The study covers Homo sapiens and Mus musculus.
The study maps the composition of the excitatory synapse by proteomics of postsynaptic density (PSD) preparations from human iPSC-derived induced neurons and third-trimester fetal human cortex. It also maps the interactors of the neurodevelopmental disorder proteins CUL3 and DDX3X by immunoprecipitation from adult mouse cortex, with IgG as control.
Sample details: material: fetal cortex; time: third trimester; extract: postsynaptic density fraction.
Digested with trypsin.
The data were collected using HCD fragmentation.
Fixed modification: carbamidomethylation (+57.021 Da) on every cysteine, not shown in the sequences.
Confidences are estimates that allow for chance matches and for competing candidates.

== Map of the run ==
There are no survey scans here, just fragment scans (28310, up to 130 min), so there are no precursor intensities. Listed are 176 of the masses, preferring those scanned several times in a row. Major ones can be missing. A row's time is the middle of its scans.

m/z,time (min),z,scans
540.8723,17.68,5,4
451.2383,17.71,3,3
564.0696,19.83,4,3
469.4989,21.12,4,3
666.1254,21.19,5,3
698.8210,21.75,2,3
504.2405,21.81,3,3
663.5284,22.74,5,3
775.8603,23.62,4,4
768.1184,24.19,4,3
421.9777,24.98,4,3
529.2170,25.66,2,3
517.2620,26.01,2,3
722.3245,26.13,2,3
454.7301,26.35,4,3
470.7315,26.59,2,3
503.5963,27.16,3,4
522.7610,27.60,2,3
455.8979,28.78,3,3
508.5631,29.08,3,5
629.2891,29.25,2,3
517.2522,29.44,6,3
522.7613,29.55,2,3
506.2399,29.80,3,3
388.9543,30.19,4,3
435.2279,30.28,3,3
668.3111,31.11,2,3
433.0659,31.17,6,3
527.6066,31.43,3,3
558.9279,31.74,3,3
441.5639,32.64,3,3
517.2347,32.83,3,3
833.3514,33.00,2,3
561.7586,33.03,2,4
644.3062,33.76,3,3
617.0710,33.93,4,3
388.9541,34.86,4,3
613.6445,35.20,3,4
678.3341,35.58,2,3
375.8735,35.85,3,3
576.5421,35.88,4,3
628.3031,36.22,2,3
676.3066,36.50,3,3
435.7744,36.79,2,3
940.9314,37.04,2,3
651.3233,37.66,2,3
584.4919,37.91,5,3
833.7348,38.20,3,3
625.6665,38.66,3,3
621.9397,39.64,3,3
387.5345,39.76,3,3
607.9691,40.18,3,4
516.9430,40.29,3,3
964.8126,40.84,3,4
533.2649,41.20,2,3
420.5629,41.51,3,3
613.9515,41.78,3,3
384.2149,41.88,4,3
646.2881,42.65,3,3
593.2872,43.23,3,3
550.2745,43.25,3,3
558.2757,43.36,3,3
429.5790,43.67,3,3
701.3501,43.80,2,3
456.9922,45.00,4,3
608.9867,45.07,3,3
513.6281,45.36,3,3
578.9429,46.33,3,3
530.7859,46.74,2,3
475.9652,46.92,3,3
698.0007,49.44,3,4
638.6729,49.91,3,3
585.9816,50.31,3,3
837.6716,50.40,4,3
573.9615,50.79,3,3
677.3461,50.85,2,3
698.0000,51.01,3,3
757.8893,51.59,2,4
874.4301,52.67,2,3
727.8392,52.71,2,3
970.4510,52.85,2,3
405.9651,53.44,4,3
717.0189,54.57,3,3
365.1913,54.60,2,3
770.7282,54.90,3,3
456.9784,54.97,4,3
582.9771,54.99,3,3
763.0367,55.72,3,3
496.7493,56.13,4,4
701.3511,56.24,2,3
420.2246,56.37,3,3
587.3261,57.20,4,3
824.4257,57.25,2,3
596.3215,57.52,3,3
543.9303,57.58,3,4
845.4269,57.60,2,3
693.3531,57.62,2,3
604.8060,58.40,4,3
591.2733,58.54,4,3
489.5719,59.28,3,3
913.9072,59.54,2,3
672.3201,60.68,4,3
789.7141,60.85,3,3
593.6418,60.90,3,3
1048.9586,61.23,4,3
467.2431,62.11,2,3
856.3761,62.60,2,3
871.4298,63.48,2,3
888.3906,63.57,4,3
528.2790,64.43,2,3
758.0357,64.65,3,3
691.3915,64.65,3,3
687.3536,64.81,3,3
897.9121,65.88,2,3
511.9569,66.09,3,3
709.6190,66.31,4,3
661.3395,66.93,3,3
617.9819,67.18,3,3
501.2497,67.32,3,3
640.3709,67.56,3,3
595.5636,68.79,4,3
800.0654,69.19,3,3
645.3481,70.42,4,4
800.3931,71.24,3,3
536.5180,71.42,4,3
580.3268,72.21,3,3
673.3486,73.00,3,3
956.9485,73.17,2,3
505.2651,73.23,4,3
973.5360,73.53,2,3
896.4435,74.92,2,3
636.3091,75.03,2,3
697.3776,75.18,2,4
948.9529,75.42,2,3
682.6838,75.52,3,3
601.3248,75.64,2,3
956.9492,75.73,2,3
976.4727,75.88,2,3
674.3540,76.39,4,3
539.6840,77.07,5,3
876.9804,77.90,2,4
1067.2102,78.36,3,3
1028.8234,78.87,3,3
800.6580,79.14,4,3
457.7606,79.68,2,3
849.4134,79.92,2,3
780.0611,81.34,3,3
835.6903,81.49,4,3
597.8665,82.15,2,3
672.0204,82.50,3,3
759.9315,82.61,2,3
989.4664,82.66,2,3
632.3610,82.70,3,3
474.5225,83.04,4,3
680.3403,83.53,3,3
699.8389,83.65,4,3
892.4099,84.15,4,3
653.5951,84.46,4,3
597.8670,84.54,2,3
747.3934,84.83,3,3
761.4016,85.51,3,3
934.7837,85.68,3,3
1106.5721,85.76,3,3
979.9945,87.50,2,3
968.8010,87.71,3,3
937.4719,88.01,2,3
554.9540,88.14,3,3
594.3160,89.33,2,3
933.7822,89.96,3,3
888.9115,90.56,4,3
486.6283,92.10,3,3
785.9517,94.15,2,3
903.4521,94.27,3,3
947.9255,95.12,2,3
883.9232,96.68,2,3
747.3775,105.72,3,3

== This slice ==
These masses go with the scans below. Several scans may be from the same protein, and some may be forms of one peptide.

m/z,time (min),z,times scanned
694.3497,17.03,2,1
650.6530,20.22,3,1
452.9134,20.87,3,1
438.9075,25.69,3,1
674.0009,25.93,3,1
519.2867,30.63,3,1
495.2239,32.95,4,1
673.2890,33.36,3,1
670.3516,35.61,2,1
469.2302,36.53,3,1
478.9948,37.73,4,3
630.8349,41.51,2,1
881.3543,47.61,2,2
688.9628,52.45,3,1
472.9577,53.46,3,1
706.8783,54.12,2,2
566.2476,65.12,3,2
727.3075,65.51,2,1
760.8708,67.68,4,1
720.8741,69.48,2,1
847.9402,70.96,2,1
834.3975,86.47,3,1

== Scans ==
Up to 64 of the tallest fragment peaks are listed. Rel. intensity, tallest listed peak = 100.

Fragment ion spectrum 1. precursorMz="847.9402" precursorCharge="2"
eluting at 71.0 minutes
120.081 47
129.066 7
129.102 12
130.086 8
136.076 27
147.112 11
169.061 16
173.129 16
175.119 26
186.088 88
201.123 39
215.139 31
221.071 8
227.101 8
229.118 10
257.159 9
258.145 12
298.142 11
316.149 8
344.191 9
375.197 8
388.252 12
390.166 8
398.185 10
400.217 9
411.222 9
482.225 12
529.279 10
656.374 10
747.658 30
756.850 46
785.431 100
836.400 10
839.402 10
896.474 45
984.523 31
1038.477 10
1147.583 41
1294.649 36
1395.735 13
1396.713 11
Rank 1: GQLTFYAQPNWIQK isolated at M+1
P(correct): 99%
Interpreted peaks:
y6	785.431
b2	186.088
imm(F)	120.081
y9	1147.583
y10	1294.649
y8	984.523
int. LT	215.139
imm(Y)	136.076
b2-17	169.061
y3	388.252
y1-18	129.102
y2-17	258.145
y1	147.112
b5-18	529.279
b4	400.217
y2-18	257.159
y1-17	130.086

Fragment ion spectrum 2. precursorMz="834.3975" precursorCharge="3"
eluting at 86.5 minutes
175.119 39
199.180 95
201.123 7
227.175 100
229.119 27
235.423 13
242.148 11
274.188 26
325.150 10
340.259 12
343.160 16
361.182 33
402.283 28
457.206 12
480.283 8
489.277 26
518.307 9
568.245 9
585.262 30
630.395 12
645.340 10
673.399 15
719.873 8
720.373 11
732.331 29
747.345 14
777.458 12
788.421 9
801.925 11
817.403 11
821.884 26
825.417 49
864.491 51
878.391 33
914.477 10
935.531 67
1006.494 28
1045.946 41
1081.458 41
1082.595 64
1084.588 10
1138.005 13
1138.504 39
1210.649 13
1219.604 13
Rank 1: LLLAGYDDFNCNVW[Dioxidation]DALKADR
P(correct): 90%
Interpreted peaks:
b2	227.175
a2	199.180
y17^2	1045.946
y18^2	1081.458
y1	175.119
y3	361.182
y14^2	878.391
y8	1006.494
y4	489.277
y6	673.399
y12^2	747.345
y19^2	1138.005
y10	1219.604
b3	340.259
int. LAG	242.148
y7	788.421

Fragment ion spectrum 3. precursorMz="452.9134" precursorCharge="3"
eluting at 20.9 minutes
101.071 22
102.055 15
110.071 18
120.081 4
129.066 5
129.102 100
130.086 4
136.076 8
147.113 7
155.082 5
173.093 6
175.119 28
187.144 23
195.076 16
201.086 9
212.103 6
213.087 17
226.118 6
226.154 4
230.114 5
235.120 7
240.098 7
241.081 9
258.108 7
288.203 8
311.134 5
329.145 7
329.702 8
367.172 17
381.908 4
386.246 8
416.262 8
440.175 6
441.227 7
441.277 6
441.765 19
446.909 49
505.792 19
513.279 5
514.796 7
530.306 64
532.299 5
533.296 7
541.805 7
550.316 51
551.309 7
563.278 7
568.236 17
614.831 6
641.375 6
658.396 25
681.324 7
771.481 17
Rank 1: QEAEQLKNQIR
P(correct): 99%
Interpreted peaks:
y4	530.306
y9^2	550.316
precursor-18^3	446.909
y1	175.119
y5	658.396
a1	101.071
y7-17^2	441.765
y8-18^2	505.792
y6	771.481
b5-18	568.236
imm(E)	102.055
int. EA	201.086
b2-17	241.081
y3	416.262
y5^2	329.702
y6^2	386.246
y2	288.203
b6-18	681.324
b2	258.108
y9-17^2	541.805
y8^2	514.796
b3	329.145
b2-18	240.098
int. EA-28	173.093
b4-18	440.175
y5-17	641.375
y10^2	614.831
y4-17	513.279
a2	230.114
b3-18	311.134

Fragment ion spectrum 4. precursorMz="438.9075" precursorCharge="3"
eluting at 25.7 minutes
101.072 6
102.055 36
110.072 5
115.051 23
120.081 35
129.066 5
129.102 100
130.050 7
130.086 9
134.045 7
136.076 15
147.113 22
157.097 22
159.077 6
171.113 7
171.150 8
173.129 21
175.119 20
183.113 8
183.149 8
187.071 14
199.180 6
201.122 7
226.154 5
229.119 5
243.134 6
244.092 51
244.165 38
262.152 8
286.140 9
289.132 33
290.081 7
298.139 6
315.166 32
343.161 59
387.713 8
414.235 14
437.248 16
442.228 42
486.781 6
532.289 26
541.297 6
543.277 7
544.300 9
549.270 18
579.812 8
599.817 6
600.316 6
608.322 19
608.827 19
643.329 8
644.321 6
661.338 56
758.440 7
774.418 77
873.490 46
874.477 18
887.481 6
Rank 1: VGGEVVIECKPK
P(correct): 99%
Interpreted peaks:
a2	129.102
y6	774.418
b4	343.161
y5	661.338
int. GGE	244.092
y7	873.490
b5	442.228
y2	244.165
imm(E)	102.055
int. CK	289.132
a4	315.166
y4	532.289
int. GG	115.051
y1	147.113
b2	157.097
y11^2 iso1	608.827
y11^2	608.322
y7^2	437.248
int. GE	187.071
a5	414.235
int. GEV	286.140
y1-17	130.086
y6^2	387.713
y5-18	643.329
y10^2	579.812
int. EV-28	201.122
int. EC	290.081
y11-17^2 iso1	600.316
y11-17^2	599.817
int. GE-28	159.077
y8^2	486.781
b6	541.297
int. IE	243.134
y2-18	226.154
int. EV	229.119

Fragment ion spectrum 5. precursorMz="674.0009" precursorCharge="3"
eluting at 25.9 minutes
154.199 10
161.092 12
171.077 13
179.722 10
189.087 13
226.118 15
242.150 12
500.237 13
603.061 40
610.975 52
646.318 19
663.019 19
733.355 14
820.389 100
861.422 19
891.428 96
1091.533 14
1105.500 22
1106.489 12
Rank 1: TSANMKAPQSLASSNSAQAR
P(correct): 90%
Interpreted peaks:
y8	820.389
y9	891.428
y6	646.318
int. PQ	226.118
y11	1091.533
y7	733.355
b10-17^2	500.237
b2	189.087
b2-18	171.077
a2	161.092

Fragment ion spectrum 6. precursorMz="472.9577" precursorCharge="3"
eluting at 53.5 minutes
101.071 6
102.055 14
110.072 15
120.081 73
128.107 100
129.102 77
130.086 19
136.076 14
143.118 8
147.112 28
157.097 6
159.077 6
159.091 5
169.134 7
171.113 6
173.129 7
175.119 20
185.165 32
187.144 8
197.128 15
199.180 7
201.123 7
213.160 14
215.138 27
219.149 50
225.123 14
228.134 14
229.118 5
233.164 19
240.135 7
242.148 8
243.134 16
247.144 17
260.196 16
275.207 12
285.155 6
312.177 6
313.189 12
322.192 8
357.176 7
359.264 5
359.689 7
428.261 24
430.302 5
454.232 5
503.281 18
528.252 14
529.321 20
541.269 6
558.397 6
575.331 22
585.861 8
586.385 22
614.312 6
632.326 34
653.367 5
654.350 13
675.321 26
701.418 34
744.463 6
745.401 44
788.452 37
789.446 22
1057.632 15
Rank 1: VFIGNLNTALVKK
P(correct): 75%
Next best: VFIGNLNTAIVKK (15%)
Mass alone cannot separate the I and L versions.
Interpreted peaks, assuming the first:
y1-18	129.102
imm(F)	120.081
a2	219.149
y1	147.112
y10^2	529.321
y1-17	130.086
b2	247.144
y10	1057.632
y2	275.207
y11^2	585.861
int. IGN	285.155
y5	558.397

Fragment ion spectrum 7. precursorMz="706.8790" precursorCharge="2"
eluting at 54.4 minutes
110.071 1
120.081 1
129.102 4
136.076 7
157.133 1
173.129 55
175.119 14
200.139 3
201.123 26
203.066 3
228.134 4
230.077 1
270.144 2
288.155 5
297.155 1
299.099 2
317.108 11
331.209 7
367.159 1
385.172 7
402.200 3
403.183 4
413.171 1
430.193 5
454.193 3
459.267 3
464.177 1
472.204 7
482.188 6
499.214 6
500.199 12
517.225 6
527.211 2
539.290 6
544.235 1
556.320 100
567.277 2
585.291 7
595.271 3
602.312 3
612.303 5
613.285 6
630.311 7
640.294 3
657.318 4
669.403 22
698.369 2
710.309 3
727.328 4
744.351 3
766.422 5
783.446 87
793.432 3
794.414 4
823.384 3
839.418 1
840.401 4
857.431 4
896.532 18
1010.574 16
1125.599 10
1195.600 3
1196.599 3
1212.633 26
Rank 1: SLSDNINLPQGVR
P(correct): 99%
Interpreted peaks:
y5	556.320
y7	783.446
a2	173.129
y11	1212.633
b2	201.123
y6	669.403
y8	896.532
y9	1010.574
y1	175.119
b5-17	500.199
int. SDN	317.108
y10	1125.599
y3	331.209
b6	630.311
b4-18	385.172
b6-17	613.285
b5-18	499.214
y5-17	539.290
b5	517.225
y7-17	766.422
b3	288.155
b6-18	612.303
int. LSDN	430.193
int. NI	228.134
b8-17	840.401
b8	857.431
b7-17	727.328
b4	403.183
y4	459.267
int. NI-28	200.139
a6	602.312
b7	744.351
y11-17 iso1	1196.599
int. SD	203.066
y11-17	1195.600
precursor-17^2	698.369
b3-18	270.144
int. SDN-18	299.099
b8-18	839.418
int. DN	230.077

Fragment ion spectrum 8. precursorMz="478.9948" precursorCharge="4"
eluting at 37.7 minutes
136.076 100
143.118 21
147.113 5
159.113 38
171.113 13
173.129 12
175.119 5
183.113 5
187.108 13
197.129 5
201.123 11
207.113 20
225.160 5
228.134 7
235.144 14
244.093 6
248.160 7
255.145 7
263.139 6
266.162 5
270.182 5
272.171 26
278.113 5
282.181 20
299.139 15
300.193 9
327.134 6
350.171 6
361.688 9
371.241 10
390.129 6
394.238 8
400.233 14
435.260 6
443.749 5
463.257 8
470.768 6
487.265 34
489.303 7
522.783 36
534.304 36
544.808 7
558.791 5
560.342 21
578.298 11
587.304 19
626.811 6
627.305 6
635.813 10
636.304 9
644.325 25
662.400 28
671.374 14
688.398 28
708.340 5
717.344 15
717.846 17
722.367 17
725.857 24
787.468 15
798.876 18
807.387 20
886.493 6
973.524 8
Rank 1: ISVYYNEASSHKYVPR
P(correct): 99%
Interpreted peaks:
imm(Y)	136.076
int. SV-28	159.113
y9^2	522.783
y4	534.304
y8^2	487.265
y5	662.400
y2	272.171
y11^2	644.325
y12^2	725.857
b3-18	282.181
y13^2	807.387
y10^2	587.304
y13-17^2	798.876
y12-17^2 iso1	717.846
int. YY-28	299.139
y12-17^2	717.344
y6^2	400.233
int. VY-28	235.144
int. SV	187.108
a2	173.129
b2	201.123
y10-18^2	578.298
y11-17^2	635.813
y3	371.241
b3	300.193
b4	463.257
y8	973.524
y2-17	255.145
int. NE	244.093
int. YY	327.134
int. VY	263.139
int. SVY	350.171
a4	435.260
y7	886.493
y7^2	443.749
int. VP	197.129
int. YN	278.113
b2-18	183.113
y1	175.119
int. HK	266.162

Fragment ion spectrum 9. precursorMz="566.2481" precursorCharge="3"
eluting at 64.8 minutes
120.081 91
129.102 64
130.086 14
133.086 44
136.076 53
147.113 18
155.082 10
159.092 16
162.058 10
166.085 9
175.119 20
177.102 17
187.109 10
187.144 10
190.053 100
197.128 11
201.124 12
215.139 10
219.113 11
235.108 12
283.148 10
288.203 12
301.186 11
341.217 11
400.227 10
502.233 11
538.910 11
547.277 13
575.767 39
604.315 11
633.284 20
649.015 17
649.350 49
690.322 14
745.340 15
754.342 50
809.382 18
Rank 1: [Acetyl]-M[Oxidation]ELDFGHFDERDK
P(correct): 99%
Interpreted peaks:
b1	190.053
imm(F)	120.081
y1-18	129.102
y12^2	754.342
y9^2	575.767
y10^2	633.284
y6	809.382
y1	147.113
y12-18^2	745.340
y1-17	130.086
y4	547.277
y8^2	502.233
a1	162.058
y3-18	400.227

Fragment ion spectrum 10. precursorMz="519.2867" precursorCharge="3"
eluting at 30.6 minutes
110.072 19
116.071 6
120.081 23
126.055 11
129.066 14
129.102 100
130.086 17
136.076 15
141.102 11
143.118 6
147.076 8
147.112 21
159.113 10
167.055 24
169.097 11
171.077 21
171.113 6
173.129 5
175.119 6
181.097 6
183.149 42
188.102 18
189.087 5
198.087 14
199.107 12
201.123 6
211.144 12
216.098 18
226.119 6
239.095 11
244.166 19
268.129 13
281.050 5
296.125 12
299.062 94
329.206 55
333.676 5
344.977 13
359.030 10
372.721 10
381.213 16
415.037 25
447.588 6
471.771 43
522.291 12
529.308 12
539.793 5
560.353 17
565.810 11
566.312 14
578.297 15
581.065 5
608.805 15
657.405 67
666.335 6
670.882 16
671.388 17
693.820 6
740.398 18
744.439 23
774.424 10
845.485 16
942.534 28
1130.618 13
Rank 1: QSPISTPTSPGSLRK
P(correct): 99%
Interpreted peaks:
y1-18	129.102
y6	657.405
y6^2	329.206
y9^2	471.771
y9	942.534
y7	744.439
y1	147.112
b2	216.098
a2	188.102
y13^2 iso1	671.388
y5	560.353
y1-17	130.086
y13^2	670.882
y8	845.485
y11^2 iso1	566.312
b2-18	198.087
y11	1130.618
b3-17	296.125
y10^2	522.291
y11^2	565.810
y7^2	372.721
y13^3	447.588

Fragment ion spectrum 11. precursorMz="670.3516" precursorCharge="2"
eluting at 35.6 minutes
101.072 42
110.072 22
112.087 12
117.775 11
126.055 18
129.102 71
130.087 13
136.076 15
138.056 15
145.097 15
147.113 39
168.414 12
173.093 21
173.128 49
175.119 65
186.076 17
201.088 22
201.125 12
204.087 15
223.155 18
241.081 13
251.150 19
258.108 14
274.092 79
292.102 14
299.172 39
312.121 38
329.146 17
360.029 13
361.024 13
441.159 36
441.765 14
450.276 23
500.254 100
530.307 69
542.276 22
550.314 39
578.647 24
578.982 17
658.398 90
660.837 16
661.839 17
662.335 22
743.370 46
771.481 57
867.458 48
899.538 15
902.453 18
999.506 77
Relative to scan 3, this peptide measures about 17.03 Da lighter. Recurring here: that scan's y1, y4, y5, y6 and y9^2. Shifted by that mass: scan 3's b2 to 241.081, b3 to 312.121.
Rank 1: [Gln->pyro-Glu]-QEAEQLKNQIR
P(correct): 99%
Interpreted peaks:
y5	658.398
y4	530.307
y1	175.119
y6	771.481
imm(Q)	101.072
y9^2	550.314
b3	312.121
b4	441.159
y7^2	450.276
precursor-17^2 iso1	662.335
precursor-17^2	661.839
int. AEQ	329.146
y7	899.538
y7-17^2	441.765
b2	241.081
imm(R-17)	112.087

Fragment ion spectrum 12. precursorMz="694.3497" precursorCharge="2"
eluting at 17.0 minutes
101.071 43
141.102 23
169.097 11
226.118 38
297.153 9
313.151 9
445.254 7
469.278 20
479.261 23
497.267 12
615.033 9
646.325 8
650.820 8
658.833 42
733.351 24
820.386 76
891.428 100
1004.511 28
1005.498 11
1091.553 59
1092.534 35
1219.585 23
Relative to scan 5, the neutral mass is about 632.30 Da lighter. Shared peaks include that scan's y6, y7, y8, y9 and y11.
Rank 1: APQSLASSNSAQAR
P(correct): 99%
Interpreted peaks:
y9	891.428
y8	820.386
y11	1091.553
imm(Q)	101.071
y13^2	658.833
int. PQ	226.118
y10	1004.511
y7	733.351
y12	1219.585
a2	141.102
b5-18	479.261
a5	469.278
b5	497.267
b2	169.097
b3	297.153
int. PQS	313.151
y6	646.325
y4	445.254

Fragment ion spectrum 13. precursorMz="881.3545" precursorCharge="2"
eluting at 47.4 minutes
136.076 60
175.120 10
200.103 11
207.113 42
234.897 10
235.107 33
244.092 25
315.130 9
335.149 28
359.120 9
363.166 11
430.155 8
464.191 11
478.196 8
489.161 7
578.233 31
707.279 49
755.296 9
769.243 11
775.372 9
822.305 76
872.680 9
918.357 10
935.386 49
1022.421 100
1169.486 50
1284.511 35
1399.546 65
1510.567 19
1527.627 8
Rank 1: YAQDDFSLDENECR
P(correct): 99%
Interpreted peaks:
y8	1022.421
y6	822.305
y11	1399.546
imm(Y)	136.076
y9	1169.486
y7	935.386
y5	707.279
a2	207.113
y10	1284.511
b2	235.107
y4	578.233
y2	335.149
int. QD	244.092
y12-17	1510.567
y3	464.191
int. AQ	200.103
b3	363.166
y7-17	918.357
y1	175.120
int. QDD	359.120
int. AQD	315.130
y12-18^2	755.296
int. AQDD	430.155
b4	478.196

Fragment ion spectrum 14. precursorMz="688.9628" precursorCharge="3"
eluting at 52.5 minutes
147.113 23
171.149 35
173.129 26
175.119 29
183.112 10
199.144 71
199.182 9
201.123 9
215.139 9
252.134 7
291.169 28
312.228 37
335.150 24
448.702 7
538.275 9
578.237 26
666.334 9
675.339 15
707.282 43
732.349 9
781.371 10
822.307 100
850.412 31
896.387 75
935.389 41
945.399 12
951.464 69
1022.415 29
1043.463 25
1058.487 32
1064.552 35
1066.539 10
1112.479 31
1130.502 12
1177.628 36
Against scan 13, this peptide measures about 303.17 Da heavier. Recurring here: that scan's y1, y2, y4, y5, y6, y7 and y8. Shifted by that mass: that scan's b2 to 538.275 (b4 here), b3 to 666.334 (b5 here), b4 to 781.371 (b6 here).
Rank 1: FRYAQDDFSLDENECR
P(correct): 99%
Interpreted peaks:
y6	822.307
b7	896.387
y5	707.282
y7	935.389
b9-18	1112.479
y1	175.119
y8	1022.415
int. SL-28	173.129
y4	578.237
b8	1043.463
y2	335.150
b9	1130.502
int. SL-18	183.112
b6	781.371
b5	666.334
int. SL	201.123
b4	538.275
b7^2	448.702

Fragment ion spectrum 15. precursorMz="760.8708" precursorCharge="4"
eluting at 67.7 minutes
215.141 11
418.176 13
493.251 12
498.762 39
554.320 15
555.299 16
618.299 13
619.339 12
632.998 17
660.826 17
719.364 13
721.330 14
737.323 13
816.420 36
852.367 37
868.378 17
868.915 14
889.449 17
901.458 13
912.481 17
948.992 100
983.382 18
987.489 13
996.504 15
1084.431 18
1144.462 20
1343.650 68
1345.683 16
Rank 1: DRQAFSM[Oxidation]YEPGSALKPFGGPPGDELTTR
P(correct): 60%
Interpreted peaks:
y19^2	948.992
y13	1343.650
b7	852.367
b9	1144.462
y19^3	632.998
b5	618.299
b7-17^2	418.176
y9^2	493.251
y5	619.339
int. LT	215.141

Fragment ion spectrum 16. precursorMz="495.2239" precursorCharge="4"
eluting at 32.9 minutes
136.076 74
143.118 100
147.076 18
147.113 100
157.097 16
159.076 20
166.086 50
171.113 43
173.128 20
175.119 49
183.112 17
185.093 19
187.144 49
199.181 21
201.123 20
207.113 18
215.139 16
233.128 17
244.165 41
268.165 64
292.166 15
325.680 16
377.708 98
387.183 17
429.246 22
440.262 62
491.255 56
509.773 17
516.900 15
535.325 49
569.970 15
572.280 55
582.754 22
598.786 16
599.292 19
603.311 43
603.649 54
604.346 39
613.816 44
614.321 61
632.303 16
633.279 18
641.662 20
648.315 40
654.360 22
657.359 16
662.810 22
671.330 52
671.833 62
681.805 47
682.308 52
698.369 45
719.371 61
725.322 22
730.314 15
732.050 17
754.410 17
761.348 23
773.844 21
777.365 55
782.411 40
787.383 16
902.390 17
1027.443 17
Rank 1: M[Oxidation]NGLPSPTHSAHCSFYR
P(correct): 99%
Interpreted peaks:
imm(Y)	136.076
y4	572.280
y11^2 iso1	682.308
y1	175.119
y11^2	681.805
y12^2	725.322
y9^2	582.754
y13^2	773.844
y10^2	633.279
b16^2	902.390
y8	1027.443

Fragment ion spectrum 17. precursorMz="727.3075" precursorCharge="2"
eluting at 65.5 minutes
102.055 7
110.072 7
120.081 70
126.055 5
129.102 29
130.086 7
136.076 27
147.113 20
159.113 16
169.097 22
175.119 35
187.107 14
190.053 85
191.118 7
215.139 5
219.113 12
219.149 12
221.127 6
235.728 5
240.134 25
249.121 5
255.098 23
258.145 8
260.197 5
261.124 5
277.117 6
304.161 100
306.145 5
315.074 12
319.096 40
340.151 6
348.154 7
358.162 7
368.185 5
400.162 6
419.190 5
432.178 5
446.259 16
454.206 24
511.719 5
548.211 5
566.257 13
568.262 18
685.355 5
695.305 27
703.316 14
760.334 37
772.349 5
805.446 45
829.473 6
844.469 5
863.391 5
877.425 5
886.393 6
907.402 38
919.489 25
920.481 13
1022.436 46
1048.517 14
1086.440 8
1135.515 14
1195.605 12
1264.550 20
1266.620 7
Compared with scan 9, this peptide measures about 243.12 Da lighter. The peaks in common include that scan's b1. Shifted by that mass, divided by the ion's charge: scan 9's y4 to 304.161 (y2 here), y6 to 566.257 (y4 here), y9^2 to 454.206 (y7^2 here), y10^2 to 511.719 (y8^2 here).
Rank 1: [Acetyl]-M[Oxidation]ELDFGHFDER
P(correct): 99%
Interpreted peaks:
y2	304.161
b1	190.053
imm(F)	120.081
y8	1022.436
b2	319.096
y7	907.402
y6	760.334
y1	175.119
precursor-64^2	695.305
y7^2	454.206
b2-64	255.098
y10	1264.550
y9^2	568.262
y9	1135.515
y5	703.316
y4	566.257
imm(E)	102.055
imm(H)	110.072
int. ELD	358.162
int. HFD	400.162
int. ELD-18	340.151
y8^2	511.719
y3	419.190
b3	432.178

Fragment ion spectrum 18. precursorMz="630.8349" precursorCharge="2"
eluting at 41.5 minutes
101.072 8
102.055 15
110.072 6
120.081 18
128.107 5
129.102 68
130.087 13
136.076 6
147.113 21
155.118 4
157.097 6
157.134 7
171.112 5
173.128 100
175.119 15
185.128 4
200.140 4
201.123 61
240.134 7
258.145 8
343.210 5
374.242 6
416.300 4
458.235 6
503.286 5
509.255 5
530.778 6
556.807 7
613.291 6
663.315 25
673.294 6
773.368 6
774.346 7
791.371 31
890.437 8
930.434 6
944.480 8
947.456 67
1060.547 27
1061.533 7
Rank 1: SILGVQCEVQK
P(correct): 99%
Interpreted peaks:
a2	173.128
y1-18	129.102
y8	947.456
b2	201.123
y6	791.371
y9	1060.547
y5	663.315
y1	147.113
imm(E)	102.055
y1-17	130.087
y7	890.437
y2-17	258.145
imm(Q)	101.072
y6-17	774.346
int. GV	157.097
y8-17	930.434
y9^2	530.778
y3	374.242
y6-18	773.368
y4	503.286
int. LG	171.112

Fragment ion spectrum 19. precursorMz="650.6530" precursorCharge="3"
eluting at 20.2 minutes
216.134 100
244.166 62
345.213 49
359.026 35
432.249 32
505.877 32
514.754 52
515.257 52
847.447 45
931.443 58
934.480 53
Rank 1: SKSPADSANGTSSSQLSTPK
P(correct): 90%
Interpreted peaks:
b2	216.134
y2	244.166
y9	934.480
y3	345.213
y8	847.447
y4	432.249

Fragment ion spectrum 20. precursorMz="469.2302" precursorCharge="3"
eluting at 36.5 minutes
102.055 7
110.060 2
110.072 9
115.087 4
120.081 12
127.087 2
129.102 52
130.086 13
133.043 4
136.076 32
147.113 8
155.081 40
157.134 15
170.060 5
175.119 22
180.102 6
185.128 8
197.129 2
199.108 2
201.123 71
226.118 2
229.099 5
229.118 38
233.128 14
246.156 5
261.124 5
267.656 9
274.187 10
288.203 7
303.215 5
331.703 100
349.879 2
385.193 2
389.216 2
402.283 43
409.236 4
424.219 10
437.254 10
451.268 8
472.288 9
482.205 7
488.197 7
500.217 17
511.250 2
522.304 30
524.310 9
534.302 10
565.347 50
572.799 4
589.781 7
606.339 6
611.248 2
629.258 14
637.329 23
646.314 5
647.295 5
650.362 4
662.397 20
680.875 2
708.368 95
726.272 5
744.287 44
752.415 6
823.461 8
Rank 1: NGNEEEARM[Oxidation]VLK
P(correct): 75%
Interpreted peaks:
y5^2	331.703
y1-18	129.102
b7	744.287
y5	662.397
y1-17	130.086
y1	147.113
imm(E)	102.055
y11^2	646.314
b7-18	726.272

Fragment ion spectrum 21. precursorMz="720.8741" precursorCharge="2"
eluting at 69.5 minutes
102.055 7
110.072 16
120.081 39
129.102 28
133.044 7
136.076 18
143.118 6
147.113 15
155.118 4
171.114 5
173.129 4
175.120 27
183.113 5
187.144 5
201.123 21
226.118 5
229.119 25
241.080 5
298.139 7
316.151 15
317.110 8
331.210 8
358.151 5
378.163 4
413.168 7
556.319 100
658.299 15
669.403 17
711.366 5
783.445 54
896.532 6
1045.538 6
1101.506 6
Against scan 7, this peptide measures about 27.99 Da heavier. Shared peaks include that scan's y1, y3, y5, y6, y7 and y8. Shifted by that mass: scan 7's b2 to 229.119, b3 to 316.151, b6 to 658.299.
Rank 1: [Formyl]-SLSDNINLPQGVR
P(correct): 55%
Next best: SLS[Formyl]DNINLPQGVR (30%); S[Formyl]LSDNINLPQGVR (5%)
Too few site-determining ions to place the modification firmly.
Interpreted peaks, assuming the first:
y5	556.319
y7	783.445
y1	175.120
b2	229.119
a2	201.123
y6	669.403
b3	316.151
b6	658.299
y3	331.210
int. SDN	317.110
b3-18	298.139
b4-18	413.168
y8	896.532
int. PQ	226.118

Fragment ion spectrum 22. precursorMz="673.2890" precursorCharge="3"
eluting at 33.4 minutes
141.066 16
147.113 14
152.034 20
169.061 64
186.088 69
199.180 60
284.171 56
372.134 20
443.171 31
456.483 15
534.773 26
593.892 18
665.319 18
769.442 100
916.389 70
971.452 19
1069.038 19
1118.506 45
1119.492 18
Rank 1: GQPCNACGDQCPGFALHK isolated at M+1
P(correct): 90%
Interpreted peaks:
y7	769.442
y16^2	916.389
b2	186.088
b2-17	169.061
y2	284.171
b4	443.171
int. PCN	372.134
y1	147.113

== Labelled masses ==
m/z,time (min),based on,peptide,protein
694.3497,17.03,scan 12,APQSLASSNSAQAR,DCX
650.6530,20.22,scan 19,SKSPADSANGTSSSQLSTPK,a variant or close relative of DCX
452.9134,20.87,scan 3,QEAEQLKNQIR,GNB1
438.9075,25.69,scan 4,VGGEVVIECKPK,CNTN4
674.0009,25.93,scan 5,TSANMKAPQSLASSNSAQAR,DCX
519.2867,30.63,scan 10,QSPISTPTSPGSLRK,DCX
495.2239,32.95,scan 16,M[Oxidation]NGLPSPTHSAHCSFYR,DCX
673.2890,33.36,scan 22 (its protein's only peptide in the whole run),GQPCNACGDQCPGFALHK isolated at M+1,Prickle2 (rests on one peptide)
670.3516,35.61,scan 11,[Gln->pyro-Glu]-QEAEQLKNQIR,GNB1
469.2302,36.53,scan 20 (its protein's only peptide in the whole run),NGNEEEARM[Oxidation]VLK (uncertain),"Ddx60, if the peptide is right (rests on one peptide)"
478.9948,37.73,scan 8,ISVYYNEASSHKYVPR,TUBB3
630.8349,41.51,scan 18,SILGVQCEVQK,TENM4
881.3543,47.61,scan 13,YAQDDFSLDENECR,DCX
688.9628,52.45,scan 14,FRYAQDDFSLDENECR,DCX
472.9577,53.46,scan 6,VFIGNLNTALVKK (I or L uncertain),RALY (or a close relative)
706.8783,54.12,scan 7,SLSDNINLPQGVR,DCX
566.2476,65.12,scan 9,[Acetyl]-M[Oxidation]ELDFGHFDERDK,DCX
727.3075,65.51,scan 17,[Acetyl]-M[Oxidation]ELDFGHFDER,DCX
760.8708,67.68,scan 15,DRQAFSM[Oxidation]YEPGSALKPFGGPPGDELTTR (uncertain),"GIT1, if the peptide is right"
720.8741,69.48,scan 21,[Formyl]-SLSDNINLPQGVR (site uncertain),DCX
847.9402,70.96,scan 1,GQLTFYAQPNWIQK isolated at M+1,CNTN4
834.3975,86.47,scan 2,LLLAGYDDFNCNVW[Dioxidation]DALKADR,GNB1

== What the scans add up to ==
- Scans 1 and 4: 2 peptides of Contactin-4 (CNTN4, Q8IWV2). These scans cover residues 308-321 and 421-432 of its 1026 residues.
- Scans 2, 3 and 11: 2 peptides of Guanine nucleotide-binding protein G(I)/G(S)/G(T) subunit beta-1 (GNB1, P62873). These scans cover residues 9-19 and 284-304 of its 340 residues.
- Scans 5, 7, 9, 10, 12, 13, 14, 16, 17, 19 and 21: 10 peptides of Neuronal migration protein doublecortin (DCX, O43602) or of its close relatives.